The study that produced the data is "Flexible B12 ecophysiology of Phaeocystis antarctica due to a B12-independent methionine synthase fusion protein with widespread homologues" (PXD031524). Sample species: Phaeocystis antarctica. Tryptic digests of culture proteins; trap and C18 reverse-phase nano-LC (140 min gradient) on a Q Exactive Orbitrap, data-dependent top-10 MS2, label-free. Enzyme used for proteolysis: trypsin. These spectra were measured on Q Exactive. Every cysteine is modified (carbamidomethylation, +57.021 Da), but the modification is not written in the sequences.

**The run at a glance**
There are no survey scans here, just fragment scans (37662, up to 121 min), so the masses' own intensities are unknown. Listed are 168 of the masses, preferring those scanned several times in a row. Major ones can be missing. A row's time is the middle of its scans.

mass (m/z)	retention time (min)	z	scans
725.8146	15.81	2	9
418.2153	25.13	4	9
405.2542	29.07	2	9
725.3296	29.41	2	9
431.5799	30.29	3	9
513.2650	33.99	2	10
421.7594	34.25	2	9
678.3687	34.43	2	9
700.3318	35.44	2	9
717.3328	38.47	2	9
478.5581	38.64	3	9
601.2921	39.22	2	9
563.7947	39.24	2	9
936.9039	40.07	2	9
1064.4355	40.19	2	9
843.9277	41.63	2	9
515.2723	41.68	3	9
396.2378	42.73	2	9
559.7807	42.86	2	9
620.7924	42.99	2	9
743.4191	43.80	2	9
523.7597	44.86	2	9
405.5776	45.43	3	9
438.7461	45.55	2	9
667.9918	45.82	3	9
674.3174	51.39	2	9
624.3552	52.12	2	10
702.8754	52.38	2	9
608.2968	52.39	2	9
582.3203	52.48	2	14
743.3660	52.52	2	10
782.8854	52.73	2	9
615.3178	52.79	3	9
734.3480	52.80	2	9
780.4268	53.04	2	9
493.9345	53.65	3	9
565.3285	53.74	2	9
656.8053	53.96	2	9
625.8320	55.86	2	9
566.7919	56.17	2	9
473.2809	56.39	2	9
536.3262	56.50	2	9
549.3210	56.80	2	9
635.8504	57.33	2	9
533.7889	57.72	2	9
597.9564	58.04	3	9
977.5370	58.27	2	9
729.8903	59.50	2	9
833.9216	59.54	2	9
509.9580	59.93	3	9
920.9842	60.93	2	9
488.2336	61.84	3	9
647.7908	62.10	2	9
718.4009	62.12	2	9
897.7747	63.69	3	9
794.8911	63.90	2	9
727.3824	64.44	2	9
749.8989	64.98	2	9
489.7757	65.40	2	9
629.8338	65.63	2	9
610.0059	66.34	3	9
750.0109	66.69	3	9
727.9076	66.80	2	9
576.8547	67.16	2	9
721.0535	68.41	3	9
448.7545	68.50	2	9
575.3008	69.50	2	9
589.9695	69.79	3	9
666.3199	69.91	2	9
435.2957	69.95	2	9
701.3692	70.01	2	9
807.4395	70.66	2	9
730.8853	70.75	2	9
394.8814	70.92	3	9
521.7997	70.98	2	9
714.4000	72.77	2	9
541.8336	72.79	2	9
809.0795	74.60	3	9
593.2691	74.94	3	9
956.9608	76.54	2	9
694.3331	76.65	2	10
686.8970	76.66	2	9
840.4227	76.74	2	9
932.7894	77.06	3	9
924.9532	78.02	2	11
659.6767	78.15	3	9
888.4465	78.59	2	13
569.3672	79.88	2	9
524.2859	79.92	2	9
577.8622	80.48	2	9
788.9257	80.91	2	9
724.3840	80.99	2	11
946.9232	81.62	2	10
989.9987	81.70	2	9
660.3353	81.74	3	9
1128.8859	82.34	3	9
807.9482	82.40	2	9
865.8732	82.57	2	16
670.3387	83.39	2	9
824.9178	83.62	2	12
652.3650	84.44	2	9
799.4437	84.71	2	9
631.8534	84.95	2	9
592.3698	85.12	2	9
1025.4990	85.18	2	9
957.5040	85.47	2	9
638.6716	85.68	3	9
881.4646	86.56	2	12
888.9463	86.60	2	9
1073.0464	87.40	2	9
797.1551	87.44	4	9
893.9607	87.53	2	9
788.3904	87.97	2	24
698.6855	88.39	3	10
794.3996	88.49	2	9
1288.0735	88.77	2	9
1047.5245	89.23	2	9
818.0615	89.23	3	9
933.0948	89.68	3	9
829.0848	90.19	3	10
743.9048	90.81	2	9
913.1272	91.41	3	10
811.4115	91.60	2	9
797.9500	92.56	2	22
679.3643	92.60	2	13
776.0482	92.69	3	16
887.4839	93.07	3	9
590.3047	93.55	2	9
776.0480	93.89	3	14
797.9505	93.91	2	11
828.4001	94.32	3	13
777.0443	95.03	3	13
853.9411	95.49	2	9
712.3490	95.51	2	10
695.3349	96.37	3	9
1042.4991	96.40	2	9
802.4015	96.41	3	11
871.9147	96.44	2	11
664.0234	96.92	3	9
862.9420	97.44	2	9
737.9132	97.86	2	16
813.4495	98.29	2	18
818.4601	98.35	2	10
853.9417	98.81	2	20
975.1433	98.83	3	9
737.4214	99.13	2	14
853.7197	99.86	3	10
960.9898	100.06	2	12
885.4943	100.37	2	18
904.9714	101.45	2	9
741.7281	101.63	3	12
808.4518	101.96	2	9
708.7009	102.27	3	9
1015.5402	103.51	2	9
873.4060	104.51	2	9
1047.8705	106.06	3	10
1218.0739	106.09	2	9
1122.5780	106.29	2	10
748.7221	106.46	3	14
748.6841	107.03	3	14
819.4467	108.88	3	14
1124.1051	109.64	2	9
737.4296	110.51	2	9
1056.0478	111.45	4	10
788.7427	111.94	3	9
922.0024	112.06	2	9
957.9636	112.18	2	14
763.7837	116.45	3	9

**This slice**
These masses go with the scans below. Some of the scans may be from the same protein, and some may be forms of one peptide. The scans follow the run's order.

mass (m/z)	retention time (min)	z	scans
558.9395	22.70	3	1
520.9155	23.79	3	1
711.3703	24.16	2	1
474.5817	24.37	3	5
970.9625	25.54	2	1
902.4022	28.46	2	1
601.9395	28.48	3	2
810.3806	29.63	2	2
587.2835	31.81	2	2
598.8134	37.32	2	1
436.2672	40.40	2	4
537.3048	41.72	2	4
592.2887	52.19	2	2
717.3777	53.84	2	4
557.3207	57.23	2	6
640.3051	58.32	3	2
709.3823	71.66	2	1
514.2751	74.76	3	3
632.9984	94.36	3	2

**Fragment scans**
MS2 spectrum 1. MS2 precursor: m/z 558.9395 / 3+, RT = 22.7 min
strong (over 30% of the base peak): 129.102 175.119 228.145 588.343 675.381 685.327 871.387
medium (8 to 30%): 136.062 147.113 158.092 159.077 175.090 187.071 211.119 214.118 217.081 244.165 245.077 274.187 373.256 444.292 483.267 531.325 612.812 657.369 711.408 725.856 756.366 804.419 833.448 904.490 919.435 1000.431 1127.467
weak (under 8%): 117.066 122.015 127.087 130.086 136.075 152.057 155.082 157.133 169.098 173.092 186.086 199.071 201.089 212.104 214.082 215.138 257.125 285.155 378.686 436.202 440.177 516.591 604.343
Candidate sequences:
1. ARPSASDADESGSAVVR | firm
Source protein: Uncharacterized protein (PANT1444_LOCUS7040, A0A7S0HHF4)
Assigned peaks:
ion	m/z
y1-NH3	158.09
int. SA	159.08
y1	175.12
int. DA	187.07
int. ES-H2O	199.07
b2-NH3	211.12
int. ES	217.08
b2	228.15
int. DE	245.08
y2	274.19
y3	373.26
b8^2	378.69
b9^2	436.20
y4	444.29
b5	483.27
y5	531.33
y6	588.34
y7-H2O	657.37
y7	675.38
b7	685.33
b8	756.37
y8	804.42
b9	871.39
b10	1000.43
b12-NH3	1127.47

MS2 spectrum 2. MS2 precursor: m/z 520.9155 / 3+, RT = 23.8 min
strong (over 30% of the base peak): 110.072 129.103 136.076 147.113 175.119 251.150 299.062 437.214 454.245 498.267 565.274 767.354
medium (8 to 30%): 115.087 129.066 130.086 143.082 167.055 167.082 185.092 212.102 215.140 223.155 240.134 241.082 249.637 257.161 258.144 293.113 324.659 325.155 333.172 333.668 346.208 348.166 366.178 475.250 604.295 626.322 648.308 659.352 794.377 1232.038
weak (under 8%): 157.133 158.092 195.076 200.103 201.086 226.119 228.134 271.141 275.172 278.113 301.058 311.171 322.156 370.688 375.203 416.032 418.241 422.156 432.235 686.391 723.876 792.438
Candidate sequences:
1. HLDAQTQYEEAQK | firm
Source protein: Uncharacterized protein (PANT1444_LOCUS7040, A0A7S0HHF4)
Assigned peaks:
ion	m/z
H immonium	110.07
y1-H2O	129.10
y1-NH3	130.09
Y immonium	136.08
y1	147.11
int. AQ	200.10
int. EA	201.09
a2	223.16
b2	251.15
y2-H2O	257.16
y2-NH3	258.14
y2	275.17
int. YE	293.11
b6-H2O^2	324.66
b6-NH3^2	325.16
b6^2	333.67
y3	346.21
b3-H2O	348.17
b3	366.18
int. YEE	422.16
b4	437.21
y4	475.25
b5	565.27
y5	604.30
b6-H2O	648.31
y6	767.35
b7	794.38

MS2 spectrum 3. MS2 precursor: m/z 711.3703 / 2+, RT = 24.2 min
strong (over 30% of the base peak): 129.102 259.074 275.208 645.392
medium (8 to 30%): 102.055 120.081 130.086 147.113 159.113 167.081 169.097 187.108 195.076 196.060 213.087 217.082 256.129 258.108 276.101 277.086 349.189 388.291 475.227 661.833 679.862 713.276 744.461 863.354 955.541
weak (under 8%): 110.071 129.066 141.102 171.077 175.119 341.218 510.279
Candidate sequences:
1. VSSEM(ox)QVGAEIKK | firm
Source protein: Mitochondrial outer membrane protein porin (PANT1444_LOCUS14266, A0A7S0HNL0)
Assigned peaks:
ion	m/z
E immonium	102.06
int. GA	129.07
y1-H2O	129.10
y1-NH3	130.09
y1	147.11
a2	159.11
b2-H2O	169.10
b2	187.11
int. SE	217.08
b3-H2O	256.13
int. GAE	258.11
int. EM(ox)-H2O	259.07
y2	275.21
int. M(ox)Q	276.10
int. EM(ox)	277.09
y3	388.29
y9^2	510.28
y6	645.39
y12^2	661.83
y7	744.46

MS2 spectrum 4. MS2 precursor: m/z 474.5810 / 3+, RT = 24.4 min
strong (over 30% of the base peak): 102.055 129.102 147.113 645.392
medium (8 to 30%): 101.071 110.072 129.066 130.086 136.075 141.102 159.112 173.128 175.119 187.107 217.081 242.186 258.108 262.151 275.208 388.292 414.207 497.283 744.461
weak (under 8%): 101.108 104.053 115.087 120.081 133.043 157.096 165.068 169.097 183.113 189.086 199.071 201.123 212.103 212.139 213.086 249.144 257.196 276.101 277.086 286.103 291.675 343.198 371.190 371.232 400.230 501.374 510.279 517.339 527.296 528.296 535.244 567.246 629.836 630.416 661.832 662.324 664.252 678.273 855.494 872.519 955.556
Same neutral mass as scan 3, at another charge and at about the same time. Shared peaks include scan 3's b2, y1, y2, y3, y6, y7, y9^2 and y12^2.
Candidate sequences:
1. VSSEM(ox)QVGAEIKK | firm
Source protein: Mitochondrial outer membrane protein porin (PANT1444_LOCUS14266, A0A7S0HNL0)
Assigned peaks:
ion	m/z
Q immonium	101.07
K immonium	101.11
E immonium	102.06
M immonium	104.05
y1-H2O	129.10
y1-NH3	130.09
y1	147.11
a2	159.11
b2-H2O	169.10
b2	187.11
y2-H2O	257.20
int. GAE	258.11
y2	275.21
int. GAEI	371.19
y3	388.29
y9^2	510.28
y4	517.34
y12-CH4SO^2	629.84
y6	645.39
y12^2	661.83
b6	678.27
y7	744.46
y8-NH3	855.49
y8	872.52
y9-CH4SO	955.56

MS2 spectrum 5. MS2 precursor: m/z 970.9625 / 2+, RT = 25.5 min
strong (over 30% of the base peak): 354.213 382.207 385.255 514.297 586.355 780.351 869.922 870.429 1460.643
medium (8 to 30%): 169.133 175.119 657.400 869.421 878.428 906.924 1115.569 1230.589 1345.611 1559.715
Candidate sequences:
1. AGGPVVDDDDDKKDEPIR | firm
Source protein: AAA+ ATPase domain-containing protein (PANT1444_LOCUS8065, A0A7S0EFJ1)
Assigned peaks:
ion	m/z
y1	175.12
a5	354.21
b5	382.21
y3	385.26
y4	514.30
y13^2	780.35
y15-H2O^2	869.42
y15^2	878.43
y16^2	906.92
y9	1115.57
y10	1230.59
y11	1345.61
y12	1460.64
y13	1559.72

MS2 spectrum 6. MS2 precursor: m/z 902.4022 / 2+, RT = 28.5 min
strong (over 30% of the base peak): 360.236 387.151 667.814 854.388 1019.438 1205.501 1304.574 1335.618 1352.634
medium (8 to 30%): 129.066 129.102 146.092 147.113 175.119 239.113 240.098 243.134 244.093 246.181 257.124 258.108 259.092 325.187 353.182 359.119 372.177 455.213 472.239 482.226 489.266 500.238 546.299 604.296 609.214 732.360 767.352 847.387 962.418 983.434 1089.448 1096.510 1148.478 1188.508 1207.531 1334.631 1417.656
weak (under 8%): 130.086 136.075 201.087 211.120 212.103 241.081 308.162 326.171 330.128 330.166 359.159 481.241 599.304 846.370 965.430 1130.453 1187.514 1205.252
Candidate sequences:
1. (ac)-ESAGLAVDEADEEAAER | tentative
2. (ac)-ESAGLVADEADEEAAER | tentative
Source protein: Hydroxyproline O-arabinosyltransferase-like domain-containing protein (PANT1444_LOCUS20681, A0A7S0NGG4), if the peptide is right
Assigned peaks for the leading candidate:
ion	m/z
y1	175.12
b2-H2O	241.08
b2	259.09
b3	330.13
a4	359.16
b4	387.15
a5	472.24
b5-H2O	482.23
b5	500.24
b8-H2O	767.35
y9	1019.44
y12	1304.57
y13	1417.66

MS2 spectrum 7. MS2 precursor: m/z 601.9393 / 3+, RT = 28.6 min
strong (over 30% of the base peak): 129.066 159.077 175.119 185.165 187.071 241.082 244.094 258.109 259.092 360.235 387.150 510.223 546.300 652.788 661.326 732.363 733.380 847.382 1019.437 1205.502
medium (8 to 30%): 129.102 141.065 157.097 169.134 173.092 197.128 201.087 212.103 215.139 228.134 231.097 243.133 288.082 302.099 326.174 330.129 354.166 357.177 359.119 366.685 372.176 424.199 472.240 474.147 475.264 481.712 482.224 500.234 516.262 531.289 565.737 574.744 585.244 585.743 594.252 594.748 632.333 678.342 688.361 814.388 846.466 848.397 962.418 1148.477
Candidate sequences:
1. (ac)-ESAGLAVDEADEEAAER | good
Source protein: Hydroxyproline O-arabinosyltransferase-like domain-containing protein (PANT1444_LOCUS20681, A0A7S0NGG4)
Assigned peaks:
ion	m/z
y1	175.12
a2	231.10
b2-H2O	241.08
b2	259.09
b3	330.13
b4	387.15
a5	472.24
b5-H2O	482.22
b5	500.23
y9^2	510.22
y12^2	652.79
y9	1019.44

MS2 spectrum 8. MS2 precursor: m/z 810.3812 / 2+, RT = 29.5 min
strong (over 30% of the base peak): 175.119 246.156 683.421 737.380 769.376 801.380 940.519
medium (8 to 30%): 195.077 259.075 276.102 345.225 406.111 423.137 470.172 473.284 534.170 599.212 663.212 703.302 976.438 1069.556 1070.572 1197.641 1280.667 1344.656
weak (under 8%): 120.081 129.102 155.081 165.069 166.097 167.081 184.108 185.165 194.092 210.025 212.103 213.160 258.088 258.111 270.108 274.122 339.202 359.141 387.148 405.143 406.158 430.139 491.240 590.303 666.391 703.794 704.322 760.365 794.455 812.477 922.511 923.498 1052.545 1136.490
Candidate sequences:
1. QM(ox)M(ox)QEEQPLQVAR | firm
Source protein: AAA+ ATPase domain-containing protein (PANT1444_LOCUS8065, A0A7S0EFJ1)
Assigned peaks:
ion	m/z
y1	175.12
b2-CH4SO	212.10
y2	246.16
b2-H2O	258.09
int. QE	258.11
b2-NH3	259.08
b2	276.10
int. QPL	339.20
y3	345.23
b3-CH4SO	359.14
int. QEE	387.15
int. M(ox)QE	405.14
b3-NH3	406.11
b3	423.14
y4	473.28
b4-NH3	534.17
b5-NH3	663.21
y6-NH3	666.39
y6	683.42
y7-NH3	794.46
parent-H2O^2	801.38
y8-H2O	922.51
y8-NH3	923.50
y8	940.52
y9-NH3	1052.55
y9	1069.56
y11-CH4SO	1280.67
y11	1344.66

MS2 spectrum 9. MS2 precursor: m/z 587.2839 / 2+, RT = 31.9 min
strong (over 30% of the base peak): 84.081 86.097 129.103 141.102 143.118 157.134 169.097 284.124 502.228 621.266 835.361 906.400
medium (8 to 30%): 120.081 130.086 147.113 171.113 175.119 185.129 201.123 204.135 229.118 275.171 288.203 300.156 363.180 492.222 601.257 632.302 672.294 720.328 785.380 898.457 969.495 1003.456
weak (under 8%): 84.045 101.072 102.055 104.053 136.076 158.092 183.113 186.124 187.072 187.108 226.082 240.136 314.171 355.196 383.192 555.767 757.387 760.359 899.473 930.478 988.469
Candidate sequences:
1. VAPADVEEGMR | firm
Source protein: AAA+ ATPase domain-containing protein (PANT1444_LOCUS8065, A0A7S0EFJ1)
Assigned peaks:
ion	m/z
E-H2O immonium	84.05
E immonium	102.06
M immonium	104.05
a2	143.12
y1-NH3	158.09
b2	171.11
y1	175.12
int. APA	240.14
int. PAD	284.12
y3	363.18
int. PADV	383.19
y4	492.22
y9^2	502.23
y5	621.27
y6	720.33
y7	835.36
y8	906.40
y9	1003.46

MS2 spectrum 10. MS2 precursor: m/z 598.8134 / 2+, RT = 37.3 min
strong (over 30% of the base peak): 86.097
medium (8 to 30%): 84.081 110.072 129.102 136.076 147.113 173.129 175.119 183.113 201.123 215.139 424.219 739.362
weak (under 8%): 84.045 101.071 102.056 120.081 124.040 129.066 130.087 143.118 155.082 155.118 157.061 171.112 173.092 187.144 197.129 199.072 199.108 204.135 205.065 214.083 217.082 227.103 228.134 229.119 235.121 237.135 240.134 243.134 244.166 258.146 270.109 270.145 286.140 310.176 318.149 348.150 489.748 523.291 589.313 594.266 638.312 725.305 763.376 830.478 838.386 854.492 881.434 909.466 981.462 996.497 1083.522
Candidate sequences:
1. LSSGLTDVNYK | firm
Source protein: Mitochondrial outer membrane protein porin (PANT1444_LOCUS14266, A0A7S0HNL0)
Assigned peaks:
ion	m/z
K-NH3 immonium	84.08
L/I immonium	86.10
y1-H2O	129.10
y1-NH3	130.09
Y immonium	136.08
int. GL-CO	143.12
y1	147.11
int. GL	171.11
a2	173.13
b2-H2O	183.11
int. LT-CO	187.14
int. LT-H2O	197.13
int. TD-H2O	199.07
b2	201.12
int. LT	215.14
int. TD	217.08
int. SGL-H2O	240.13
int. SGL	258.15
b3-H2O	270.15
y2	310.18
y3	424.22
y9-H2O^2	489.75
y4	523.29
y5	638.31
y6	739.36
y8	909.47
y9	996.50
y10	1083.52

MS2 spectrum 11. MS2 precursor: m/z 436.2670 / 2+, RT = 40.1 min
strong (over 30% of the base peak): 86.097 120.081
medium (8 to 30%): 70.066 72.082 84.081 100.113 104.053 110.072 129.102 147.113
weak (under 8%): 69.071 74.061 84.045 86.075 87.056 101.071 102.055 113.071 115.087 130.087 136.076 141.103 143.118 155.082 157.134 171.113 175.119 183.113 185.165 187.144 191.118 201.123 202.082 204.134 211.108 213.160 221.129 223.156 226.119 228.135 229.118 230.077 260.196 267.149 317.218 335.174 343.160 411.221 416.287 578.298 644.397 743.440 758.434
Candidate sequences:
1. INDLVGIK | firm
Source protein: AAA+ ATPase domain-containing protein (PANT1444_LOCUS8065, A0A7S0EFJ1)
Assigned peaks:
ion	m/z
V immonium	72.08
K-NH3 immonium	84.08
L/I immonium	86.10
N immonium	87.06
y1-H2O	129.10
y1-NH3	130.09
int. GI-CO	143.12
y1	147.11
int. GI	171.11
int. LV-CO	185.17
int. DL-CO	201.12
int. ND-CO	202.08
b2-NH3	211.11
int. LV	213.16
b2	228.14
int. DL	229.12
int. ND	230.08
y2	260.20
y3	317.22
b3	343.16
y4	416.29
y6	644.40
y7	758.43

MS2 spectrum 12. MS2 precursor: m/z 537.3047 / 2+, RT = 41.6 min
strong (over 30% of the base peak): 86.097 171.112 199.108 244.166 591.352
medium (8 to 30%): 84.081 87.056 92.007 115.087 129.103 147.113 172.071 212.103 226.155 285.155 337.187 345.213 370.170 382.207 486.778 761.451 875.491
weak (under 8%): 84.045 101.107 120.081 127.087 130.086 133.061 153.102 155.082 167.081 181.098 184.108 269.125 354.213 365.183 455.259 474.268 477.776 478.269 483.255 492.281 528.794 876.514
Candidate sequences:
1. TPNGIVFTPK | firm
Source protein: Mitochondrial outer membrane protein porin (PANT1444_LOCUS14266, A0A7S0HNL0)
Assigned peaks:
ion	m/z
K-NH3 immonium	84.08
L/I immonium	86.10
N immonium	87.06
K immonium	101.11
F immonium	120.08
y1-H2O	129.10
y1-NH3	130.09
y1	147.11
a2	171.11
int. NG	172.07
b2-H2O	181.10
int. PN-CO	184.11
b2	199.11
int. PN	212.10
y2-H2O	226.16
y2	244.17
int. PNG	269.13
a3	285.16
y3	345.21
b4	370.17
int. PNGI	382.21
a5	455.26
y4-H2O	474.27
y9-H2O^2	477.78
y9-NH3^2	478.27
b5	483.26
y9^2	486.78
y4	492.28
parent-NH3^2	528.79
y5	591.35
y7	761.45
y8	875.49

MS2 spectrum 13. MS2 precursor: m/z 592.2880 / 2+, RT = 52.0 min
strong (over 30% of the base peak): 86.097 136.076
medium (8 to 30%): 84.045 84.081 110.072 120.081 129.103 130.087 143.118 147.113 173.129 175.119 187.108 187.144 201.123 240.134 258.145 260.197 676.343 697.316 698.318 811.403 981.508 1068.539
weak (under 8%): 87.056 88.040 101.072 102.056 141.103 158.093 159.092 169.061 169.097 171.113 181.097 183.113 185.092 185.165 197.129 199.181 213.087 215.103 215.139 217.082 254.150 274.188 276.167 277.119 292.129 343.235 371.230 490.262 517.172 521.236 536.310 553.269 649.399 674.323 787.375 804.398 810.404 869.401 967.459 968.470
Candidate sequences:
1. DVYQWSEVR at M+2 | good
Source protein: GST C-terminal domain-containing protein (PANT1444_LOCUS7487, A0A7S0HKJ6)
Assigned peaks:
ion	m/z
E-H2O immonium	84.05
a1	88.04
Q immonium	101.07
E immonium	102.06
Y immonium	136.08
y1-NH3	158.09
W immonium	159.09
y1	175.12
a2	187.11
b2	215.10
y2	274.19
y4	490.26
y5	676.34
y6-NH3	787.38
y6	804.40
y7	967.46
y7 isotope	968.47

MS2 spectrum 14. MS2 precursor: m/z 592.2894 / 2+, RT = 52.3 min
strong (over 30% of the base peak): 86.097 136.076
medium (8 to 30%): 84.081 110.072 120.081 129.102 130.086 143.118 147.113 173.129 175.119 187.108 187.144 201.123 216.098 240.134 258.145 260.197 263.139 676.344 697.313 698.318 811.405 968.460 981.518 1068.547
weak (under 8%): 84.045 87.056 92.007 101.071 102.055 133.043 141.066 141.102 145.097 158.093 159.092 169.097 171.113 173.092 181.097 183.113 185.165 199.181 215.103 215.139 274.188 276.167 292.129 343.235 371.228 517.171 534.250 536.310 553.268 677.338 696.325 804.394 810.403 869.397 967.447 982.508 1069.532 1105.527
Candidate sequences:
1. DVYQWSEVR at M+2 | fair
Source protein: GST C-terminal domain-containing protein (PANT1444_LOCUS7487, A0A7S0HKJ6), if the peptide is right
Assigned peaks:
ion	m/z
E-H2O immonium	84.05
Q immonium	101.07
E immonium	102.06
Y immonium	136.08
y1-NH3	158.09
W immonium	159.09
y1	175.12
a2	187.11
b2	215.10
y2	274.19
y5	676.34
y6	804.39

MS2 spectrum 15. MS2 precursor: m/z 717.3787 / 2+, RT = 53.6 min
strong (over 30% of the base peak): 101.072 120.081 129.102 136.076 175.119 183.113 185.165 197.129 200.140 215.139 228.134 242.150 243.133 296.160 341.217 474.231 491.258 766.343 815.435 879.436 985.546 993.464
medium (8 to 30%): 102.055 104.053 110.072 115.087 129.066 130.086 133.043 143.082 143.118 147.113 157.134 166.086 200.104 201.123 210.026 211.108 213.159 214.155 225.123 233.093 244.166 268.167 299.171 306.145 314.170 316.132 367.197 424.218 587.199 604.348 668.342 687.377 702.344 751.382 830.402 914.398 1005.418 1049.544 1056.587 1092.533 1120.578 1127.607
Candidate sequences:
1. ELAAGLQM(ox)LGSATR | firm
Source protein: Rab GDP dissociation inhibitor (PANT1444_LOCUS17475, A0A7S0HWU8)
Assigned peaks:
ion	m/z
Q immonium	101.07
a1	102.06
M immonium	104.05
y1	175.12
int. AAG	200.10
a2	215.14
b2-H2O	225.12
int. AGL	242.15
b2	243.13
b3-H2O	296.16
int. GLQ	299.17
b3	314.17
b4-H2O	367.20
b5-H2O	424.22
y5-NH3	474.23
y5	491.26
y6	604.35
y7-CH4SO	687.38
y7	751.38
y8-CH4SO	815.44
b8	830.40
y8	879.44
y10-CH4SO	985.55
y10	1049.54
y11-CH4SO	1056.59
y11	1120.58

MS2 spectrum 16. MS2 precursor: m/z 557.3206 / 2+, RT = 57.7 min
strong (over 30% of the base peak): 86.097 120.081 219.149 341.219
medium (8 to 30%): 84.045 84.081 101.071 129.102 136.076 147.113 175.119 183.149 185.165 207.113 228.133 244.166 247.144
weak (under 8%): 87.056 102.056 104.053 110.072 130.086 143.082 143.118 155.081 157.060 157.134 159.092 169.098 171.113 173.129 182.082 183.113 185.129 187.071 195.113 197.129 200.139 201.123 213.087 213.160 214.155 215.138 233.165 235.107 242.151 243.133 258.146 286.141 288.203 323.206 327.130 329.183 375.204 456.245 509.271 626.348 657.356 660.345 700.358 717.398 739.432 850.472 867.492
Candidate sequences:
1. FVQLGIDPPK | firm
Source protein: AAA+ ATPase domain-containing protein (PANT1444_LOCUS8065, A0A7S0EFJ1)
Assigned peaks:
ion	m/z
Q-NH3 immonium	84.05
K-NH3 immonium	84.08
L/I immonium	86.10
Q immonium	101.07
F immonium	120.08
y1-H2O	129.10
y1-NH3	130.09
int. LG-CO	143.12
y1	147.11
int. LG	171.11
int. PP	195.11
int. VQ-CO	200.14
int. DP	213.09
int. QL-CO	214.16
a2	219.15
int. VQ	228.13
int. QL	242.15
y2	244.17
b2	247.14
int. GID	286.14
y3-H2O	323.21
y3	341.22
b3	375.20
y4	456.25
y6	626.35
y7	739.43
y8-NH3	850.47
y8	867.49

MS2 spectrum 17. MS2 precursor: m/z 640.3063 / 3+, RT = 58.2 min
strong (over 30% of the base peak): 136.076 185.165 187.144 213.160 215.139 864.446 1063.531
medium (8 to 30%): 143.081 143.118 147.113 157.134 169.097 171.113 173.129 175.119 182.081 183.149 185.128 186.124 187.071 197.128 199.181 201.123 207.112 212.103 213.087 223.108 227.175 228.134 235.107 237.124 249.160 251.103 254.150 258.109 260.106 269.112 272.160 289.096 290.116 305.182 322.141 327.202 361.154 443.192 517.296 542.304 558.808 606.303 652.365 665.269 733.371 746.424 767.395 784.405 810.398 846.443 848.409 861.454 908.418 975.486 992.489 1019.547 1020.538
Candidate sequences:
1. YAAACQYVQPDFTVSAK | firm
Source protein: Mitochondrial outer membrane protein porin (PANT1444_LOCUS14266, A0A7S0HNL0)
Assigned peaks:
ion	m/z
Y immonium	136.08
y1	147.11
y2-NH3	201.12
a2	207.11
b2	235.11
y3	305.18
y6	652.37
b6	665.27
y7	767.40
y8	864.45
y9-NH3	975.49

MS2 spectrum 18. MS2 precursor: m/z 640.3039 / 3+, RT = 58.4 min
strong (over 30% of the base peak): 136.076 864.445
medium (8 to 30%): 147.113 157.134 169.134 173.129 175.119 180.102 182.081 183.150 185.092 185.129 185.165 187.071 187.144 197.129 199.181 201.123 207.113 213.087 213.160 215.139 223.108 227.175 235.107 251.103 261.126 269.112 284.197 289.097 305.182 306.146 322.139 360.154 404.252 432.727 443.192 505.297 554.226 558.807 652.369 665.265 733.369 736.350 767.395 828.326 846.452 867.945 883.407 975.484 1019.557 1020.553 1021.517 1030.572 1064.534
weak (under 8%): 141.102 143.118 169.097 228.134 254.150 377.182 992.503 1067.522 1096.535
Same precursor as scan 17 and at about the same time. Recurring here: that scan's b2, b6, y1, y3, y6, y7 and y8.
Candidate sequences:
1. YAAACQYVQPDFTVSAK | firm
Source protein: Mitochondrial outer membrane protein porin (PANT1444_LOCUS14266, A0A7S0HNL0)
Assigned peaks:
ion	m/z
Y immonium	136.08
y1	147.11
int. PD-CO	185.09
y2-NH3	201.12
a2	207.11
int. PD	213.09
int. VQ	228.13
b2	235.11
int. CQ	289.10
y3	305.18
b3	306.15
int. PDF	360.15
b4	377.18
y4	404.25
y8^2	432.73
y5	505.30
y6	652.37
b6	665.27
y7	767.40
b7	828.33
y8	864.45
y9-NH3	975.48
y9	992.50

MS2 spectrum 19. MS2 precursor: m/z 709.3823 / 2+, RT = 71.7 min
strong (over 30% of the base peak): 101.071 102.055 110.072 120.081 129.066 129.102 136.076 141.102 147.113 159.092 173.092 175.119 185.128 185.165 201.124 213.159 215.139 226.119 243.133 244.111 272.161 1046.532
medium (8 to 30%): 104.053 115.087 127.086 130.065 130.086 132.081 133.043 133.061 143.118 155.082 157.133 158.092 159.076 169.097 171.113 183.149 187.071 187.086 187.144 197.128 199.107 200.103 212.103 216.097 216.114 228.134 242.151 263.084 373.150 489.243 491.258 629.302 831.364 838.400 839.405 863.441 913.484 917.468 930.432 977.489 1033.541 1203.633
Relative to scan 15, the neutral mass is about 15.99 Da lighter. Shared peaks include scan 15's b2, y1 and y5. Shifted by that mass: scan 15's y8 to 863.44, y10 to 1033.54.
Candidate sequences:
1. ELAAGLQMLGSATR | good
Source protein: Rab GDP dissociation inhibitor (PANT1444_LOCUS17475, A0A7S0HWU8)
Assigned peaks:
ion	m/z
Q immonium	101.07
a1	102.06
M immonium	104.05
y1-NH3	158.09
y1	175.12
a2	215.14
b2	243.13
y5	491.26
y8	863.44
y10	1033.54

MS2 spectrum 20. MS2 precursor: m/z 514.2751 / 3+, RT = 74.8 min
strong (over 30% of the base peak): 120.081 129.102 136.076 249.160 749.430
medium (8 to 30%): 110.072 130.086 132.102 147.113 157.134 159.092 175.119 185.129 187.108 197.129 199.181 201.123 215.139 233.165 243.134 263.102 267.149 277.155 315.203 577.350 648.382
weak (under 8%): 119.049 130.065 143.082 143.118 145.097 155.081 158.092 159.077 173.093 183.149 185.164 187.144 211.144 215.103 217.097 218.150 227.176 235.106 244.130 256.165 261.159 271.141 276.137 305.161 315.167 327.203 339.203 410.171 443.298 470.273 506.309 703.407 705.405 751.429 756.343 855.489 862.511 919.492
Candidate sequences:
1. IFFDVTDLM(ox)KPAK | firm
Source protein: Rab GDP dissociation inhibitor (PANT1444_LOCUS17475, A0A7S0HWU8)
Assigned peaks:
ion	m/z
F immonium	120.08
y1-H2O	129.10
y1-NH3	130.09
y1	147.11
y2-NH3	201.12
y2	218.15
a2	233.17
b2	261.16
y3	315.20
int. FFD	410.17
y4	443.30
y8-CH4SO	855.49
y8	919.49

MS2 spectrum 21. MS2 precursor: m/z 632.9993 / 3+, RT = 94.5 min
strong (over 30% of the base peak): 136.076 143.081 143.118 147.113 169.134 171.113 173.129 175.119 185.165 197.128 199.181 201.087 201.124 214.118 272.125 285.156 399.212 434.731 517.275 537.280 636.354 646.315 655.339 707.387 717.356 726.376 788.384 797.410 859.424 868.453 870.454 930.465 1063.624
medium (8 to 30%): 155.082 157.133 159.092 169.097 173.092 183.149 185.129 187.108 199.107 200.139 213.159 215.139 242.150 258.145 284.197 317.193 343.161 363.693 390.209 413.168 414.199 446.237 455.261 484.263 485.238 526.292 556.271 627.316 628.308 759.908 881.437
Candidate sequences:
1. VAAEAAAAAAAVAAAAEAEAAR | firm
Source protein: Uncharacterized protein (PANT1444_LOCUS1936, A0A7S0H7E6)
Assigned peaks:
ion	m/z
a2	143.12
b2	171.11
y1	175.12
int. AAA	214.12
b3	242.15
int. AAE	272.13
int. AAAA	285.16
y3	317.19
int. AAEA	343.16
y4	446.24
y5	517.28
parent-NH3^3	627.32
y6-H2O	628.31
y6	646.32
b8	655.34
y7	717.36
b9	726.38
y8	788.38
b10	797.41
y9	859.42
b11	868.45
y10	930.47

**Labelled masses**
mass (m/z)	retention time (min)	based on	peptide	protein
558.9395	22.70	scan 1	ARPSASDADESGSAVVR	Uncharacterized protein (A0A7S0HHF4)
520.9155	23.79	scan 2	HLDAQTQYEEAQK	Uncharacterized protein (A0A7S0HHF4)
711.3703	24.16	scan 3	VSSEM(ox)QVGAEIKK	Mitochondrial outer membrane protein porin (A0A7S0HNL0)
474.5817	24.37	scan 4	VSSEM(ox)QVGAEIKK	Mitochondrial outer membrane protein porin (A0A7S0HNL0)
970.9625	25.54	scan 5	AGGPVVDDDDDKKDEPIR	AAA+ ATPase domain-containing protein (A0A7S0EFJ1)
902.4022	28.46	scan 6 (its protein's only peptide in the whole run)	(ac)-ESAGLAVDEADEEAAER (uncertain)	Hydroxyproline O-arabinosyltransferase-like domain-containing protein (A0A7S0NGG4), if the peptide is right (rests on one peptide)
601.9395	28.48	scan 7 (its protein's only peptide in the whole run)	(ac)-ESAGLAVDEADEEAAER	Hydroxyproline O-arabinosyltransferase-like domain-containing protein (A0A7S0NGG4) (rests on one peptide)
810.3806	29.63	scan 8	QM(ox)M(ox)QEEQPLQVAR	AAA+ ATPase domain-containing protein (A0A7S0EFJ1)
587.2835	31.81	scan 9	VAPADVEEGMR	AAA+ ATPase domain-containing protein (A0A7S0EFJ1)
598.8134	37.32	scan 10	LSSGLTDVNYK	Mitochondrial outer membrane protein porin (A0A7S0HNL0)
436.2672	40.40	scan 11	INDLVGIK	AAA+ ATPase domain-containing protein (A0A7S0EFJ1)
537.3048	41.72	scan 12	TPNGIVFTPK	Mitochondrial outer membrane protein porin (A0A7S0HNL0)
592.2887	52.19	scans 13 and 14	DVYQWSEVR at M+2	GST C-terminal domain-containing protein (A0A7S0HKJ6)
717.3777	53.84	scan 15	ELAAGLQM(ox)LGSATR	Rab GDP dissociation inhibitor (A0A7S0HWU8)
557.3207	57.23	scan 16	FVQLGIDPPK	AAA+ ATPase domain-containing protein (A0A7S0EFJ1)
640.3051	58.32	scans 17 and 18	YAAACQYVQPDFTVSAK	Mitochondrial outer membrane protein porin (A0A7S0HNL0)
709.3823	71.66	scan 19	ELAAGLQMLGSATR	Rab GDP dissociation inhibitor (A0A7S0HWU8)
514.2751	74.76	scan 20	IFFDVTDLM(ox)KPAK	Rab GDP dissociation inhibitor (A0A7S0HWU8)
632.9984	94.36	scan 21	VAAEAAAAAAAVAAAAEAEAAR	Uncharacterized protein (A0A7S0H7E6)

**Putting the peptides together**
- Scans 1 and 2: 2 peptides of Uncharacterized protein (PANT1444_LOCUS7040, A0A7S0HHF4). These scans cover residues 119-135 and 187-199 of its 420 residues.
- Scans 3, 4, 10, 12, 17 and 18: 4 peptides of Mitochondrial outer membrane protein porin (PANT1444_LOCUS14266, A0A7S0HNL0). These scans cover residues 55-64, 129-139, 185-201 and 221-233 of its 306 residues.
- Scans 5, 8, 9, 11 and 16: 5 peptides of AAA+ ATPase domain-containing protein (PANT1444_LOCUS8065, A0A7S0EFJ1). These scans cover residues 2-19, 55-62, 81-93, 125-135 and 197-206 of its 306 residues.
- Scans 15, 19 and 20: 2 peptides of Rab GDP dissociation inhibitor (PANT1444_LOCUS17475, A0A7S0HWU8). These scans cover residues 404-430 of its 476 residues.